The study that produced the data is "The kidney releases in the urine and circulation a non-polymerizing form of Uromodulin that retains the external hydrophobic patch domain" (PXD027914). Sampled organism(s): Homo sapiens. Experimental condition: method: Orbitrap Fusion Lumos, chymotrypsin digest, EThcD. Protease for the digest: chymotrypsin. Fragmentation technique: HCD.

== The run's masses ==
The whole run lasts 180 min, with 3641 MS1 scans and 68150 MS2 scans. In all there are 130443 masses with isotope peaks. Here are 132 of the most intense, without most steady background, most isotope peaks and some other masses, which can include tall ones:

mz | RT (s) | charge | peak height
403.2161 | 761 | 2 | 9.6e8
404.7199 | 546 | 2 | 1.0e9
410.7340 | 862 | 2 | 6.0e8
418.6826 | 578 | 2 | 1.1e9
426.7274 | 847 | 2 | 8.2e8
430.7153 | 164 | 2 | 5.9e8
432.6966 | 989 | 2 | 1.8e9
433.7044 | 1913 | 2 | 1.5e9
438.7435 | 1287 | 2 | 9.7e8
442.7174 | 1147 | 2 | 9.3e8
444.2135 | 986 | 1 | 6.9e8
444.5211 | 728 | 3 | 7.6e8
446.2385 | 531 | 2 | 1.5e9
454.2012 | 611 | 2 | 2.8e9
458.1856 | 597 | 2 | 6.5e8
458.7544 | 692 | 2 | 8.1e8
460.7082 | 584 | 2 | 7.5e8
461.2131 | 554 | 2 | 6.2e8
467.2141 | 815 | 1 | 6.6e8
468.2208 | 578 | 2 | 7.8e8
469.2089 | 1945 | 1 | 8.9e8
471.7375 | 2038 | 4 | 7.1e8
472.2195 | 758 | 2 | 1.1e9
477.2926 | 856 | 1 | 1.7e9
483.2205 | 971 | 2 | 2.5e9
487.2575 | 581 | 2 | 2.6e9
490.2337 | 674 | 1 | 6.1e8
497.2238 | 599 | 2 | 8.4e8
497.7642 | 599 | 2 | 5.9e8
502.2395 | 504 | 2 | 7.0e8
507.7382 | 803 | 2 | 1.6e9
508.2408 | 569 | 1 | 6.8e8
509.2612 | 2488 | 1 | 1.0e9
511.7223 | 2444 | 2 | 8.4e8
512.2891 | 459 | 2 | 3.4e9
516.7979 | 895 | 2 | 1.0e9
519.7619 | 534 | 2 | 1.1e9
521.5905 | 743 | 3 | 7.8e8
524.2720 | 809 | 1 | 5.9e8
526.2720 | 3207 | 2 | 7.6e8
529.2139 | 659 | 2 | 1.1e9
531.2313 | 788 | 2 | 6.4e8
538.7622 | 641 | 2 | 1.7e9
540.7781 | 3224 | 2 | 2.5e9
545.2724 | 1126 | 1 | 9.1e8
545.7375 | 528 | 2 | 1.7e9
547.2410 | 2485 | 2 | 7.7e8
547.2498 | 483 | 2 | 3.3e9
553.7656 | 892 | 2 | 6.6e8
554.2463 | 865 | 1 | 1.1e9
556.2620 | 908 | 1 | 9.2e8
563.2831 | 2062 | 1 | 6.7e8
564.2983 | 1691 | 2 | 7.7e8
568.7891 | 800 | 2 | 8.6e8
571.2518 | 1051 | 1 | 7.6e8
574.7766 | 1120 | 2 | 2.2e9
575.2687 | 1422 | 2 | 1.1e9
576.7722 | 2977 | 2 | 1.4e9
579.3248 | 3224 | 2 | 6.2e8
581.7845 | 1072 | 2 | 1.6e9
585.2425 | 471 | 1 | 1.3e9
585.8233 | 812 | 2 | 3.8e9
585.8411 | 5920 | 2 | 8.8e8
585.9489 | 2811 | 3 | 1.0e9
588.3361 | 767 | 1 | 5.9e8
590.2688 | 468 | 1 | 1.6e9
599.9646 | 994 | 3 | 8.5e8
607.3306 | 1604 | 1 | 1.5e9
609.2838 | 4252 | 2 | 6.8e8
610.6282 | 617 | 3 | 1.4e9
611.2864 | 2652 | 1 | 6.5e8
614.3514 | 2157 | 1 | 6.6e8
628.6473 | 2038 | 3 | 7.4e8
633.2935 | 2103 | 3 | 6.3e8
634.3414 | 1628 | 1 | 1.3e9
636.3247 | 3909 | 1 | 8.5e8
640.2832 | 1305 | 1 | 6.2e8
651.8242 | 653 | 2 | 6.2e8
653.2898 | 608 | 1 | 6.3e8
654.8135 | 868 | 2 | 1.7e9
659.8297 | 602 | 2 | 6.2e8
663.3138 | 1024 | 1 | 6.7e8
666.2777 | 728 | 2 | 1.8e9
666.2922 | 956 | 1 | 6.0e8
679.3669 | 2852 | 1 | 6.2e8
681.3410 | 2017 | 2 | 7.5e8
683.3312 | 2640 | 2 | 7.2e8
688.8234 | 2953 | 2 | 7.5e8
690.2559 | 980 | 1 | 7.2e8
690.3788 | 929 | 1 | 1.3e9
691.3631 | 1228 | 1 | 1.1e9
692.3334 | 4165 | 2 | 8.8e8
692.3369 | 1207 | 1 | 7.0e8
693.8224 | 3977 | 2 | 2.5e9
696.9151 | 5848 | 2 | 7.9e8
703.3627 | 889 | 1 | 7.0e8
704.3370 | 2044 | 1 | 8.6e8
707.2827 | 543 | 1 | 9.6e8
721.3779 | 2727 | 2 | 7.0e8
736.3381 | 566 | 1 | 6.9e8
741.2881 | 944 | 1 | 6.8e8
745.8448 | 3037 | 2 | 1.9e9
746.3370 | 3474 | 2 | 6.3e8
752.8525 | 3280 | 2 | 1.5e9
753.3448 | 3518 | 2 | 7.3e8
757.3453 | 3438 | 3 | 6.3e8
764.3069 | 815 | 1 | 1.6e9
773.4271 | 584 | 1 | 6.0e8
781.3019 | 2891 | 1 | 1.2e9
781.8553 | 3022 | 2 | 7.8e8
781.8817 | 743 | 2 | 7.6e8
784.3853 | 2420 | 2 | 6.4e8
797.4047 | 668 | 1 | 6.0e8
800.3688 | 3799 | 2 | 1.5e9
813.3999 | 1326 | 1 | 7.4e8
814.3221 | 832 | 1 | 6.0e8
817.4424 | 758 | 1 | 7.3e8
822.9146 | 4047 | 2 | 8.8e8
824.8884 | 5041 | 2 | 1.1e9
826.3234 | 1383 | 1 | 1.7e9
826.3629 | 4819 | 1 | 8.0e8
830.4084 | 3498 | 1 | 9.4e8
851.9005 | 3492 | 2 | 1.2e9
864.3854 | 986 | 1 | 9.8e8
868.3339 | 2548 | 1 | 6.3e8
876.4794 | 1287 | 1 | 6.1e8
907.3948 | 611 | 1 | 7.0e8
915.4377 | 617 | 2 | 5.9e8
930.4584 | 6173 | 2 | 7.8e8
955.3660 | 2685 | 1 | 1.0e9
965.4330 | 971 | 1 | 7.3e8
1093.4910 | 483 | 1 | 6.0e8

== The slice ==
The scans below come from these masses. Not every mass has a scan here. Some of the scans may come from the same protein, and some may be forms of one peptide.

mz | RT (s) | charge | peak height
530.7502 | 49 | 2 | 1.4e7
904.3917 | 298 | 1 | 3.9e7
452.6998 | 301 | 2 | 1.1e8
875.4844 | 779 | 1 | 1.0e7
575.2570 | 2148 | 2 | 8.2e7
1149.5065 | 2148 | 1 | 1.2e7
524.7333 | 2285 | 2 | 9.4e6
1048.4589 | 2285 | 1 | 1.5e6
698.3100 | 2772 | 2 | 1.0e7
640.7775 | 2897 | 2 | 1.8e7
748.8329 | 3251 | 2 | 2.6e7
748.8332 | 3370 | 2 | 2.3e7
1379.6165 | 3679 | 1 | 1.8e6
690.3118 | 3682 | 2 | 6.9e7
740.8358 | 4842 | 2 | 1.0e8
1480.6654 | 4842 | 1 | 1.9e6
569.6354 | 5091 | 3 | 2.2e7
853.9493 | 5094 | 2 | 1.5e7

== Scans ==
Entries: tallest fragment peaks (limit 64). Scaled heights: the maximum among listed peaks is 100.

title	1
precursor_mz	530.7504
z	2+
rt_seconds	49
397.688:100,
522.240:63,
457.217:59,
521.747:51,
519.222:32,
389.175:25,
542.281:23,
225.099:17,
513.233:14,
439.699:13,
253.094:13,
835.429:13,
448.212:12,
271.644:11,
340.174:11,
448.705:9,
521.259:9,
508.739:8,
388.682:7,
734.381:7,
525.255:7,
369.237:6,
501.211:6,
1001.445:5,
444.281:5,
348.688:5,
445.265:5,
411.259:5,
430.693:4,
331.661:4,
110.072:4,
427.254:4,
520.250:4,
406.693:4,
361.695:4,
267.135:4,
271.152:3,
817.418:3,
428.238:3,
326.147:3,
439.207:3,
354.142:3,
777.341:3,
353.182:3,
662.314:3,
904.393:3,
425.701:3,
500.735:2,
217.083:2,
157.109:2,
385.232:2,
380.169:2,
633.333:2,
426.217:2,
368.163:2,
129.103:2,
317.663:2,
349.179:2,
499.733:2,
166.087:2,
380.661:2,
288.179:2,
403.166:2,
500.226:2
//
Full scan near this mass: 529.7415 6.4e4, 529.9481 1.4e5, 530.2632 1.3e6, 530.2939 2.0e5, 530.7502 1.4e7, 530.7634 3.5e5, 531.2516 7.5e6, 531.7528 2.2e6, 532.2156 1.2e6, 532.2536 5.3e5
What each peak is: 397.69 (b6²⁺), 522.24 (precursor-NH3²⁺), 521.75 (precursor-H2O²⁺), 519.22 (y4), 389.18 (b6-NH3²⁺), 542.28 (b4), 225.10 (int DH-CO), 439.70 (b7-NH3²⁺), 253.09 (int DH), 448.21 (b7²⁺), 271.64 (b4²⁺), 340.17 (b5²⁺), 388.68 (b6-H2O²⁺), 525.26 (b4-NH3), 501.21 (y4-H2O), 331.66 (b5-NH3²⁺), 110.07 (H immonium), 427.25 (b3), 267.14 (y2), 271.15 (b2), 439.21 (b7-H2O²⁺), 354.14 (int HDT), 777.34 (b6-NH3), 662.31 (b5-NH3), 904.39 (y7), 217.08 (int DT), 166.09 (y1)
Shortlist: {"RNRDHDTF": "99%"}
From: Vesicular integral-membrane protein VIP36 (LMAN2, Q12907)

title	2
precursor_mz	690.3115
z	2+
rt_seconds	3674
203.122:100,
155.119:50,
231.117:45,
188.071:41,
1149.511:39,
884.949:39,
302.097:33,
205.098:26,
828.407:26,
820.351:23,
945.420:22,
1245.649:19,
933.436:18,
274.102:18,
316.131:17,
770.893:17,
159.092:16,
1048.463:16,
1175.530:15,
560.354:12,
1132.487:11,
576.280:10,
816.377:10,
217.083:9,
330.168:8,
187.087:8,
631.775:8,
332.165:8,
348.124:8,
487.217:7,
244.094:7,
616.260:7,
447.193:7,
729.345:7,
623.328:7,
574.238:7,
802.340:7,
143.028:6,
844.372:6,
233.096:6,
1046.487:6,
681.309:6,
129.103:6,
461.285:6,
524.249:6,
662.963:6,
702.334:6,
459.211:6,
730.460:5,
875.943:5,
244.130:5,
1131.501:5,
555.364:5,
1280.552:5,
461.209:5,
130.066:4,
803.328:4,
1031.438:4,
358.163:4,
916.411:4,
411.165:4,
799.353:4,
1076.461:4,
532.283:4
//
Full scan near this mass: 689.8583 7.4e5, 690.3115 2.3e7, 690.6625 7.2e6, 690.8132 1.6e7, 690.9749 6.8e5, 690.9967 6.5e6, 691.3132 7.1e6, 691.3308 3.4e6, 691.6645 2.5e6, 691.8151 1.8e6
What each peak is: 203.12 (a2), 231.12 (b2), 1149.51 (y9), 205.10 (y1), 820.35 (y6), 933.44 (y7), 316.13 (y2-H2O), 159.09 (W immonium), 1048.46 (y8), 1175.53 (b10), 1132.49 (y9-NH3), 576.28 (y4), 217.08 (int TD), 330.17 (int TDL), 187.09 (y1-H2O), 631.78 (y10-H2O²⁺), 332.17 (b3), 348.12 (int MTD), 487.22 (int EDKN), 244.09 (int NE), 447.19 (b4), 802.34 (y6-H2O), 233.10 (int MT), 1046.49 (b9), 681.31 (precursor-H2O²⁺), 459.21 (int TDLE), 244.13 (int DK), 1131.50 (y9-H2O), 1280.55 (y10), 461.21 (int MTDL), 803.33 (y6-NH3), 1031.44 (y8-NH3), 358.16 (int DLE), 916.41 (y7-NH3)
Shortlist: {"VMTDLEDKNEW": "99%"}
From: Vesicular integral-membrane protein VIP36 (LMAN2, Q12907)

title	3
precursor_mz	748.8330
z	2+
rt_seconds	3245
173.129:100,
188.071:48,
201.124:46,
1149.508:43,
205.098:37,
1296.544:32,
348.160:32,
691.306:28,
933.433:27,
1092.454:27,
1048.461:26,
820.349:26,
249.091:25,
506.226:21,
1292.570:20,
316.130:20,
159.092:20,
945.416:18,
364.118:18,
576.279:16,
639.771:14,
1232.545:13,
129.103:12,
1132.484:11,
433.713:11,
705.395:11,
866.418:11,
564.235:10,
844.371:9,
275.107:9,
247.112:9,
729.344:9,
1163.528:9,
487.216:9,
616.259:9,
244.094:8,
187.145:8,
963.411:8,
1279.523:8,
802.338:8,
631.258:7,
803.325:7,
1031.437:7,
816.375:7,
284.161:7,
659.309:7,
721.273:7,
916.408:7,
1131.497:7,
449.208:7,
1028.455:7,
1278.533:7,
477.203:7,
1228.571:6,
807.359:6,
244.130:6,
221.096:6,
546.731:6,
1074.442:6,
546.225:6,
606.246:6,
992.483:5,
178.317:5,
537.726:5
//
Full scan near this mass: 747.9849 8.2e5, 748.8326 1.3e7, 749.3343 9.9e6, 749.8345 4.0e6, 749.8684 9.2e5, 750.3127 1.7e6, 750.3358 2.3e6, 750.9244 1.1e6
Relative to scan 2, the neutral mass is about 117.04 Da heavier. Shared peaks include scan 2's y1, y4, y6, y7, y8 and y9. Moved by the same mass: that scan's b2 to 348.16 (b3 here), b3 to 449.21 (b4 here), b4 to 564.24 (b5 here), b9 to 1163.53 (b10 here), b10 to 1292.57 (b11 here).
What each peak is: 173.13 (a2), 201.12 (b2), 1149.51 (y9), 205.10 (y1), 1296.54 (y10), 348.16 (b3), 691.31 (y5), 933.43 (y7), 1048.46 (y8), 820.35 (y6), 249.09 (int M(+15.99)T), 1292.57 (b11), 316.13 (y2-H2O), 159.09 (W immonium), 364.12 (int M(+15.99)TD), 576.28 (y4), 639.77 (y10-H2O²⁺), 1232.55 (y10-CH4SO), 1132.48 (y9-NH3), 564.24 (b5), 247.11 (int VM(+15.99)), 1163.53 (b10), 487.22 (int EDKN), 244.09 (int NE), 1279.52 (y10-NH3), 802.34 (y6-H2O), 803.33 (y6-NH3), 1031.44 (y8-NH3), 284.16 (b3-CH4SO), 659.31 (b6-H2O), 916.41 (y7-NH3), 1131.50 (y9-H2O), 449.21 (b4), 1278.53 (y10-H2O), 477.20 (int M(+15.99)TDL), 1228.57 (b11-CH4SO), 244.13 (int DK), 221.10 (int M(+15.99)T-CO), 546.23 (b5-H2O)
Shortlist: {"TVM(+15.99)TDLEDKNEW": "99%"}
From: Vesicular integral-membrane protein VIP36 (LMAN2, Q12907)

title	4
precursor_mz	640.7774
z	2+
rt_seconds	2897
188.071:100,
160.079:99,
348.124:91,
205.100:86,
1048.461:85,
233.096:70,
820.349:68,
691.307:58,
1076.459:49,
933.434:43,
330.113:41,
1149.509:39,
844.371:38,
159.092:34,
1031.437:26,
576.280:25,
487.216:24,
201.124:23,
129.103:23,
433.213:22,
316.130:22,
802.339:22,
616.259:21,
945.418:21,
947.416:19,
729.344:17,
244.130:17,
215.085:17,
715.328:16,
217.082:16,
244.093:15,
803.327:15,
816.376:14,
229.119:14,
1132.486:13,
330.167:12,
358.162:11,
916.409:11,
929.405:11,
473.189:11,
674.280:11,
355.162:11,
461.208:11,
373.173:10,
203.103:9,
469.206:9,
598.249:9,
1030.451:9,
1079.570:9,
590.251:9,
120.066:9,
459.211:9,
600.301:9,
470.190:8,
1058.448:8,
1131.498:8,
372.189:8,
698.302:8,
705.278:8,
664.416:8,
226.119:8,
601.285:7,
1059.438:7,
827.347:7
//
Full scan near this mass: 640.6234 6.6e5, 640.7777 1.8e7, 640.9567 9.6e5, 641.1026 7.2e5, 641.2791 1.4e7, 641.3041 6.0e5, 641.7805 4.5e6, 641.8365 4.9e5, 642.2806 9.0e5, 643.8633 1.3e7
Compared with scan 2, the neutral mass is about 99.07 Da lighter. Recurring here: that scan's y1, y4, y6, y7, y8 and y9. Moved by the same mass: that scan's b3 to 233.10 (b2 here), b4 to 348.12 (b3 here), b9 to 947.42 (b8 here), b10 to 1076.46 (b9 here).
What each peak is: 348.12 (b3), 205.10 (y1), 1048.46 (y8), 233.10 (b2), 820.35 (y6), 691.31 (y5), 1076.46 (b9), 933.43 (y7), 330.11 (b3-H2O), 1149.51 (y9), 159.09 (W immonium), 1031.44 (y8-NH3), 576.28 (y4), 487.22 (int EDKN), 201.12 (int DL-CO), 433.21 (a4), 316.13 (y2-H2O), 802.34 (y6-H2O), 947.42 (b8), 244.13 (int DK), 215.09 (b2-H2O), 217.08 (int TD), 244.09 (int NE), 803.33 (y6-NH3), 229.12 (int DL), 1132.49 (y9-NH3), 330.17 (int TDL), 358.16 (int DLE), 916.41 (y7-NH3), 929.41 (b8-H2O), 473.19 (int DLED), 674.28 (y5-NH3), 355.16 (int EDK-H2O), 461.21 (b4), 373.17 (int EDK), 1030.45 (y8-H2O), 590.25 (b5), 459.21 (int TDLE), 1058.45 (b9-H2O), 1131.50 (y9-H2O), 372.19 (int KNE), 705.28 (b6), 1059.44 (b9-NH3)
Shortlist: {"MTDLEDKNEW": "99%"}
From: Vesicular integral-membrane protein VIP36 (LMAN2, Q12907)

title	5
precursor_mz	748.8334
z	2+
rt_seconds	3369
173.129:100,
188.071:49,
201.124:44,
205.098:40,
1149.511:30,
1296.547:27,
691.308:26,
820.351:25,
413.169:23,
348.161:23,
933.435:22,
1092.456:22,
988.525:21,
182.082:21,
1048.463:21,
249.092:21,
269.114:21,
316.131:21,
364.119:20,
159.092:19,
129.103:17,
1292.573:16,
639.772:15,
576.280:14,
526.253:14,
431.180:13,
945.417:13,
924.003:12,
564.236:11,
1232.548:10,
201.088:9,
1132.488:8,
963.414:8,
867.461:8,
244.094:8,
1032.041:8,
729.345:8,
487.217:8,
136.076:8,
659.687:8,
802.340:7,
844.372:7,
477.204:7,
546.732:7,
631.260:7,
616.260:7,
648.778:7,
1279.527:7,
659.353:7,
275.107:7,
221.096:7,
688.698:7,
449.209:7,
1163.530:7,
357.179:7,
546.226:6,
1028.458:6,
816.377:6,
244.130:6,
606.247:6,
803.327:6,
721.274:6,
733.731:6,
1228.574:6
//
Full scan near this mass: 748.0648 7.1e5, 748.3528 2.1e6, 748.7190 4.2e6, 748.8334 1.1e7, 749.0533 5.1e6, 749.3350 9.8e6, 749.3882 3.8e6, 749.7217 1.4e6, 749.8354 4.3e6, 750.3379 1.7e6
Same precursor as scan 3, but 2 min later. The peaks in common include scan 3's y1, y4, y5, y6, y7, y8, y9 and y10.
What each peak is: 173.13 (a2), 201.12 (b2), 205.10 (y1), 1149.51 (y9), 1296.55 (y10), 691.31 (y5), 820.35 (y6), 348.16 (b3), 933.44 (y7), 1048.46 (y8), 249.09 (int M(+15.99)T), 316.13 (y2-H2O), 364.12 (int M(+15.99)TD), 159.09 (W immonium), 1292.57 (b11), 639.77 (y10-H2O²⁺), 576.28 (y4), 564.24 (b5), 1232.55 (y10-CH4SO), 1132.49 (y9-NH3), 244.09 (int NE), 487.22 (int EDKN), 802.34 (y6-H2O), 477.20 (int M(+15.99)TDL), 648.78 (y10²⁺), 1279.53 (y10-NH3), 221.10 (int M(+15.99)T-CO), 449.21 (b4), 1163.53 (b10), 546.23 (b5-H2O), 244.13 (int DK), 803.33 (y6-NH3), 1228.57 (b11-CH4SO)
Shortlist: {"TVM(+15.99)TDLEDKNEW": "99%"}
From: Vesicular integral-membrane protein VIP36 (LMAN2, Q12907)

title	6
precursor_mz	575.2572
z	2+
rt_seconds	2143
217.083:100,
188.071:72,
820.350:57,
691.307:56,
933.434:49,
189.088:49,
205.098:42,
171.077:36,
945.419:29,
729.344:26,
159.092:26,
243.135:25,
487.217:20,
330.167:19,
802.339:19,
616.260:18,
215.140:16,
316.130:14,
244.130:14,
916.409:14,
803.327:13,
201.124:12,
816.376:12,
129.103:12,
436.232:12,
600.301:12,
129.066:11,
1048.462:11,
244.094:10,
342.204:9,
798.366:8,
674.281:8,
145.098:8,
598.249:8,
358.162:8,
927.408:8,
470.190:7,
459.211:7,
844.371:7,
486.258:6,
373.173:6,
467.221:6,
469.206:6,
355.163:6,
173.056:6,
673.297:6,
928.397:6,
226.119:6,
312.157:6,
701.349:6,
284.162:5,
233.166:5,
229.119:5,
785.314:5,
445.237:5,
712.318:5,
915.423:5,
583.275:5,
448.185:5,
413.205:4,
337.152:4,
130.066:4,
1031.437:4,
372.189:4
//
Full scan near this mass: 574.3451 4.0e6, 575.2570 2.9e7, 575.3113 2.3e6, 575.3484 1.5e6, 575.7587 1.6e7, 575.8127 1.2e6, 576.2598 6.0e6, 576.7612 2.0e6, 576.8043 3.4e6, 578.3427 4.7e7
Against scan 4, the neutral mass is about 131.04 Da lighter. Shared peaks include that scan's y1, y5, y6, y7 and y8. Moved by the same mass: scan 4's b3 to 217.08 (b2 here), b4 to 330.17 (b3 here), b5 to 459.21 (b4 here), b8 to 816.38 (b7 here), b9 to 945.42 (b8 here).
What each peak is: 217.08 (b2), 820.35 (y6), 691.31 (y5), 933.43 (y7), 189.09 (a2), 205.10 (y1), 945.42 (b8), 159.09 (W immonium), 243.14 (int LE), 487.22 (int EDKN), 330.17 (b3), 802.34 (y6-H2O), 215.14 (int LE-CO), 316.13 (y2-H2O), 244.13 (int DK), 916.41 (y7-NH3), 803.33 (y6-NH3), 201.12 (int DL-CO), 816.38 (b7), 1048.46 (y8), 244.09 (int NE), 798.37 (b7-H2O), 674.28 (y5-NH3), 358.16 (int DLE), 927.41 (b8-H2O), 459.21 (b4), 486.26 (int LEDK), 373.17 (int EDK), 467.22 (y7²⁺), 355.16 (int EDK-H2O), 673.30 (y5-H2O), 928.40 (b8-NH3), 312.16 (b3-H2O), 229.12 (int DL), 915.42 (y7-H2O), 448.19 (y3), 337.15 (y5-H2O²⁺), 1031.44 (y8-NH3), 372.19 (int KNE)
Shortlist: {"TDLEDKNEW": "99%"}
From: Vesicular integral-membrane protein VIP36 (LMAN2, Q12907)

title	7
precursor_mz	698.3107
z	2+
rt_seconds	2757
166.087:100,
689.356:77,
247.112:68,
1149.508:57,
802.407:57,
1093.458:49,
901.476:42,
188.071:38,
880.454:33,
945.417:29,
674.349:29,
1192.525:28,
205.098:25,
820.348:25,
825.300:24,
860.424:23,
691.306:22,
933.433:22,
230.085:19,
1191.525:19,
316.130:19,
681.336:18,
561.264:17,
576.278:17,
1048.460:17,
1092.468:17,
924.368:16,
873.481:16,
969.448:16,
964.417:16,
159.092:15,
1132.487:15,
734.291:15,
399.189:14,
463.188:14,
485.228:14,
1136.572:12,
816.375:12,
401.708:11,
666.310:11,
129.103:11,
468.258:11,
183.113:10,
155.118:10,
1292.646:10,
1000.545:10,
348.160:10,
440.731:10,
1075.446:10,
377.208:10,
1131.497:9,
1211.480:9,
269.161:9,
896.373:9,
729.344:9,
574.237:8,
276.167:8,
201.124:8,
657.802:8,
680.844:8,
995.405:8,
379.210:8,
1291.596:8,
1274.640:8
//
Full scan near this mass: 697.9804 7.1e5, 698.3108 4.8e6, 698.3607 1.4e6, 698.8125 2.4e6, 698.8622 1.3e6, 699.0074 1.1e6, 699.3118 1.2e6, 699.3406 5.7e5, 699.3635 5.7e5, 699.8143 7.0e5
Against scan 2, the neutral mass is about 16.00 Da heavier. Shared peaks include scan 2's y1, y7, y8 and y9. Shifted by that mass: scan 2's b2 to 247.11, b3 to 348.16, b4 to 463.19, b10 to 1191.53.
What each peak is: 247.11 (b2), 1149.51 (y9), 1192.53 (b10+i), 205.10 (y1), 820.35 (b7), 691.31 (y5), 933.43 (y7), 1191.53 (b10), 316.13 (y2-H2O), 1048.46 (y8), 159.09 (W immonium), 1132.49 (y9-NH3), 399.19 (b4-CH4SO), 463.19 (b4), 666.31 (precursor-CH4SO²⁺), 183.11 (b2-CH4SO), 348.16 (b3), 1131.50 (y9-H2O)
Shortlist: {"VM(+15.99)TDLEDKNEW": "99%"}
From: Vesicular integral-membrane protein VIP36 (LMAN2, Q12907)

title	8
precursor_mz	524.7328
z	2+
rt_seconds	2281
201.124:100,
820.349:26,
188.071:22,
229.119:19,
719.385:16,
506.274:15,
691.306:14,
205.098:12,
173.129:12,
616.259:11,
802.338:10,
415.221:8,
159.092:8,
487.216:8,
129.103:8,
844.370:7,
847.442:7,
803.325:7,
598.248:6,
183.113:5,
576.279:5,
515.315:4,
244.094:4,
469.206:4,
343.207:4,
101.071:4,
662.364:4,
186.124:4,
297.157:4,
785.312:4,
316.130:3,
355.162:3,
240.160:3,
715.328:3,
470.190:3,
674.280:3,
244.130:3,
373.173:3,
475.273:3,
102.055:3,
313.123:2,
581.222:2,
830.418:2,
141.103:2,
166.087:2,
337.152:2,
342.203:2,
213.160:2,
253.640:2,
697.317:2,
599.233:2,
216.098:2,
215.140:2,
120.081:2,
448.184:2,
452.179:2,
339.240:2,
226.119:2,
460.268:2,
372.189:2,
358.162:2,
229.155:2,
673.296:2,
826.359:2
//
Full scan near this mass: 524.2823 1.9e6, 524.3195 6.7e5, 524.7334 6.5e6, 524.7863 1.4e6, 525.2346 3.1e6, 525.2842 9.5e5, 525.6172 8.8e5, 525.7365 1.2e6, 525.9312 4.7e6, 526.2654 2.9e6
Against scan 6, this peptide measures about 101.05 Da lighter. Shared peaks include scan 6's y1, y3, y5 and y6. Moved by the same mass: scan 6's b3 to 229.12 (b2 here), b4 to 358.16 (b3 here), b7 to 715.33 (b6 here), b8 to 844.37 (b7 here).
What each peak is: 201.12 (a2), 820.35 (y6), 229.12 (b2), 691.31 (y5), 205.10 (y1), 802.34 (y6-H2O), 159.09 (W immonium), 487.22 (int EDKN), 844.37 (b7), 803.33 (y6-NH3), 576.28 (y4), 244.09 (int NE), 316.13 (y2-H2O), 355.16 (int EDK-H2O), 715.33 (b6), 674.28 (y5-NH3), 244.13 (int DK), 373.17 (int EDK), 102.06 (E immonium), 337.15 (y5-H2O²⁺), 697.32 (b6-H2O), 216.10 (int NE-CO), 448.18 (y3), 372.19 (int KNE), 358.16 (b3), 673.30 (y5-H2O), 826.36 (b7-H2O)
Shortlist: {"DLEDKNEW": "99%"}
From: Vesicular integral-membrane protein VIP36 (LMAN2, Q12907)

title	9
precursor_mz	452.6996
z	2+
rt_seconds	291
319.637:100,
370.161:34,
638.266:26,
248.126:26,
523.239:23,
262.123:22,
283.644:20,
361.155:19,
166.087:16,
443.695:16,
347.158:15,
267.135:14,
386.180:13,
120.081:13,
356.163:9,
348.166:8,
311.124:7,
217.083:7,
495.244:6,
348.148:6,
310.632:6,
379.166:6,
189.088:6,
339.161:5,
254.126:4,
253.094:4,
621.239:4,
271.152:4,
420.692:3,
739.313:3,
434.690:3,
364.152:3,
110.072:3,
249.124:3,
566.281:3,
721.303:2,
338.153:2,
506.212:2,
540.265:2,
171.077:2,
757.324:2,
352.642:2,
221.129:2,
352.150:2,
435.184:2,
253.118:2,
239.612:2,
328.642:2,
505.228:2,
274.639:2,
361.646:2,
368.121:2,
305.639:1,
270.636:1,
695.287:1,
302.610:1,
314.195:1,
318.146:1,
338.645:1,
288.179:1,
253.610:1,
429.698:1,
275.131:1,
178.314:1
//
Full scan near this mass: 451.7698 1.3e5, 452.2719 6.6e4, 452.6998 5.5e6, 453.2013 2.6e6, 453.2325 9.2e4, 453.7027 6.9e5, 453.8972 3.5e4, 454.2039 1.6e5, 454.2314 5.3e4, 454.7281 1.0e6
Against scan 1, this peptide measures about 156.10 Da lighter. Shared peaks include scan 1's y1 and y2. Moved by the same mass, divided by the ion's charge: scan 1's b3 to 271.15 (b2 here), b4 to 386.18 (b3 here), b5²⁺ to 262.12 (b4²⁺ here), b6²⁺ to 319.64 (b5²⁺ here), b7²⁺ to 370.16 (b6²⁺ here).
What each peak is: 319.64 (b5²⁺), 370.16 (b6²⁺), 638.27 (b5), 523.24 (b4), 262.12 (b4²⁺), 361.16 (b6-H2O²⁺), 166.09 (y1), 443.70 (precursor-H2O²⁺), 267.14 (y2), 386.18 (b3), 120.08 (F immonium), 311.12 (b5-NH3²⁺), 217.08 (int DT), 495.24 (a4), 310.63 (b5-H2O²⁺), 189.09 (int DT-CO), 254.13 (b2-NH3), 253.09 (int DH), 621.24 (b5-NH3), 271.15 (b2), 739.31 (b6), 364.15 (y3-H2O), 110.07 (H immonium), 249.12 (y2-H2O), 721.30 (b6-H2O), 506.21 (b4-NH3), 253.12 (b4-H2O²⁺), 505.23 (b4-H2O), 361.65 (b6-NH3²⁺), 368.12 (int DHD), 253.61 (b4-NH3²⁺)
Shortlist: {"NRDHDTF": "98%"}
From: Vesicular integral-membrane protein VIP36 (LMAN2, Q12907)

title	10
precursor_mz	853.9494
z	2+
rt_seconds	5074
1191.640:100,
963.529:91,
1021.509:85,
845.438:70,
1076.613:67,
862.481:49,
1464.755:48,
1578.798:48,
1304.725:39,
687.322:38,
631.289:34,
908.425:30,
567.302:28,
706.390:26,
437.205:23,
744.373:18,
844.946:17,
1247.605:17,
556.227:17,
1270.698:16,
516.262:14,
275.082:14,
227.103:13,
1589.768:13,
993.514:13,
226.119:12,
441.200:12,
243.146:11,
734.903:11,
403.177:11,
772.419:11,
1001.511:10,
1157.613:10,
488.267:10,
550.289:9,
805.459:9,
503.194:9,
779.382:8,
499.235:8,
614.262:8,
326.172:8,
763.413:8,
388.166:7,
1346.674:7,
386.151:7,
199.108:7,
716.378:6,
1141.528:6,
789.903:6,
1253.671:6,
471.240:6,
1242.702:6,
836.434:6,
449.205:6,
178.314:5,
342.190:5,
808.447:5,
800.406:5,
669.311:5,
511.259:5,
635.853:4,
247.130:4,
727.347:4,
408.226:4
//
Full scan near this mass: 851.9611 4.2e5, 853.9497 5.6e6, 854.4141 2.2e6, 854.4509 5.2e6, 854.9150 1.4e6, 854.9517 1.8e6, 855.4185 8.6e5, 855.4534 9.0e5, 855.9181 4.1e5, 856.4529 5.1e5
What each peak is: 1191.64 (y11), 963.53 (y9), 845.44 (precursor-NH3²⁺), 1076.61 (y10), 862.48 (y8), 1464.76 (y13), 1578.80 (y14), 1304.73 (y12), 631.29 (b5), 706.39 (y6), 437.21 (y4), 744.37 (b6), 844.95 (precursor-H2O²⁺), 1270.70 (b11), 516.26 (b4), 275.08 (int NC(+57.02)), 226.12 (b2-NH3), 243.15 (b2), 734.90 (b13²⁺), 403.18 (b3), 1001.51 (b9), 1157.61 (b10), 488.27 (a4), 550.29 (y5), 805.46 (y7), 503.19 (int NC(+57.02)ID), 499.24 (b4-NH3), 614.26 (b5-NH3), 763.41 (b14²⁺), 388.17 (int NC(+57.02)I), 386.15 (b3-NH3), 199.11 (int PT), 716.38 (a6), 789.90 (y14²⁺), 1253.67 (b11-NH3), 1242.70 (a11), 635.85 (b11²⁺), 727.35 (b6-NH3)
Shortlist: {"KNC(+57.02)IDITGVRLPTGY": "99%"}
From: Vesicular integral-membrane protein VIP36 (LMAN2, Q12907)

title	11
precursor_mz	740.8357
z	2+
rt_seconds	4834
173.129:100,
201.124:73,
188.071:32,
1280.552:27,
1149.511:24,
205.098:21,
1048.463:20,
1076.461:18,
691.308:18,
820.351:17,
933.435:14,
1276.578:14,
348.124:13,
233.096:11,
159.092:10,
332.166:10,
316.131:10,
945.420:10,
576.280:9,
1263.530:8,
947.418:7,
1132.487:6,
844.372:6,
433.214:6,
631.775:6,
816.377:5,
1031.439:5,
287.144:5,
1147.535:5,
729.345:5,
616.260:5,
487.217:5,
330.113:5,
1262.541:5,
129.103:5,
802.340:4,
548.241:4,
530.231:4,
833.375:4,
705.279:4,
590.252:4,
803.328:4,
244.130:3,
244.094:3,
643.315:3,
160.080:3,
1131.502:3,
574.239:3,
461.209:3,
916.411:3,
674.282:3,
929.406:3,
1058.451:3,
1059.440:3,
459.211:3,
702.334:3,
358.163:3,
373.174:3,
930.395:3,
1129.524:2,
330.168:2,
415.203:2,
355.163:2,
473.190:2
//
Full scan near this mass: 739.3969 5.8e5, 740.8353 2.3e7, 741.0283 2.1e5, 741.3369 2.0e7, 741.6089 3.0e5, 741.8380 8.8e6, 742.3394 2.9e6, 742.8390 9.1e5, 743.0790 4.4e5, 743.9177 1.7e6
Compared with scan 3, this peptide measures about 15.99 Da lighter. Recurring here: that scan's b2, y1, y4, y5, y6, y7, y8 and y9. Moved by the same mass: that scan's b3 to 332.17, b4 to 433.21, b5 to 548.24, b10 to 1147.54, b11 to 1276.58.
What each peak is: 173.13 (a2), 201.12 (b2), 1280.55 (y10), 1149.51 (y9), 205.10 (y1), 1048.46 (y8), 691.31 (y5), 820.35 (y6), 933.44 (y7), 1276.58 (b11), 348.12 (int MTD), 233.10 (int MT), 159.09 (W immonium), 332.17 (b3), 316.13 (y2-H2O), 576.28 (y4), 1263.53 (y10-NH3), 1132.49 (y9-NH3), 433.21 (b4), 631.78 (y10-H2O²⁺), 1031.44 (y8-NH3), 1147.54 (b10), 487.22 (int EDKN), 330.11 (int MTD-H2O), 1262.54 (y10-H2O), 802.34 (y6-H2O), 548.24 (b5), 530.23 (b5-H2O), 803.33 (y6-NH3), 244.13 (int DK), 244.09 (int NE), 643.32 (b6-H2O), 1131.50 (y9-H2O), 461.21 (int MTDL), 916.41 (y7-NH3), 674.28 (y5-NH3), 459.21 (int TDLE), 358.16 (int DLE), 373.17 (int EDK), 1129.52 (b10-H2O), 330.17 (int TDL), 415.20 (b4-H2O), 355.16 (int EDK-H2O), 473.19 (int DLED)
Shortlist: {"TVMTDLEDKNEW": "99%"}
From: Vesicular integral-membrane protein VIP36 (LMAN2, Q12907)

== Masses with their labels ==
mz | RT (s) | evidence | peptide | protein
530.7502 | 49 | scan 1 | RNRDHDTF | LMAN2
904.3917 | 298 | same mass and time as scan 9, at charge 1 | NRDHDTF | LMAN2
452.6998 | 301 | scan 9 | NRDHDTF | LMAN2
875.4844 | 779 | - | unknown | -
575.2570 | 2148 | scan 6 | TDLEDKNEW | LMAN2
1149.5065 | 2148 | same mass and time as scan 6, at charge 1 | TDLEDKNEW | LMAN2
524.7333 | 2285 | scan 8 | DLEDKNEW | LMAN2
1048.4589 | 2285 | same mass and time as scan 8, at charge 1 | DLEDKNEW | LMAN2
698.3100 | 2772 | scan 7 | VM(+15.99)TDLEDKNEW | LMAN2
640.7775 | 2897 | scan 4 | MTDLEDKNEW | LMAN2
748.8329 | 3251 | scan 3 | TVM(+15.99)TDLEDKNEW | LMAN2
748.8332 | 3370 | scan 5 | TVM(+15.99)TDLEDKNEW | LMAN2
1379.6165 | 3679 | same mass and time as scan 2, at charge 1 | VMTDLEDKNEW | LMAN2
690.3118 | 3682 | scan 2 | VMTDLEDKNEW | LMAN2
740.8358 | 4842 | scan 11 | TVMTDLEDKNEW | LMAN2
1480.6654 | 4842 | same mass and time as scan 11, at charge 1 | TVMTDLEDKNEW | LMAN2
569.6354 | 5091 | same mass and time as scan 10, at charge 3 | KNC(+57.02)IDITGVRLPTGY | LMAN2
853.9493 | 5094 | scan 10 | KNC(+57.02)IDITGVRLPTGY | LMAN2

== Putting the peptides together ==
- Scans 1, 2, 3, 4, 5, 6, 7, 8, 9, 10 and 11: 8 peptides of Vesicular integral-membrane protein VIP36 (LMAN2, Q12907). These scans cover residues 207-214 and 225-251 of its 356 residues.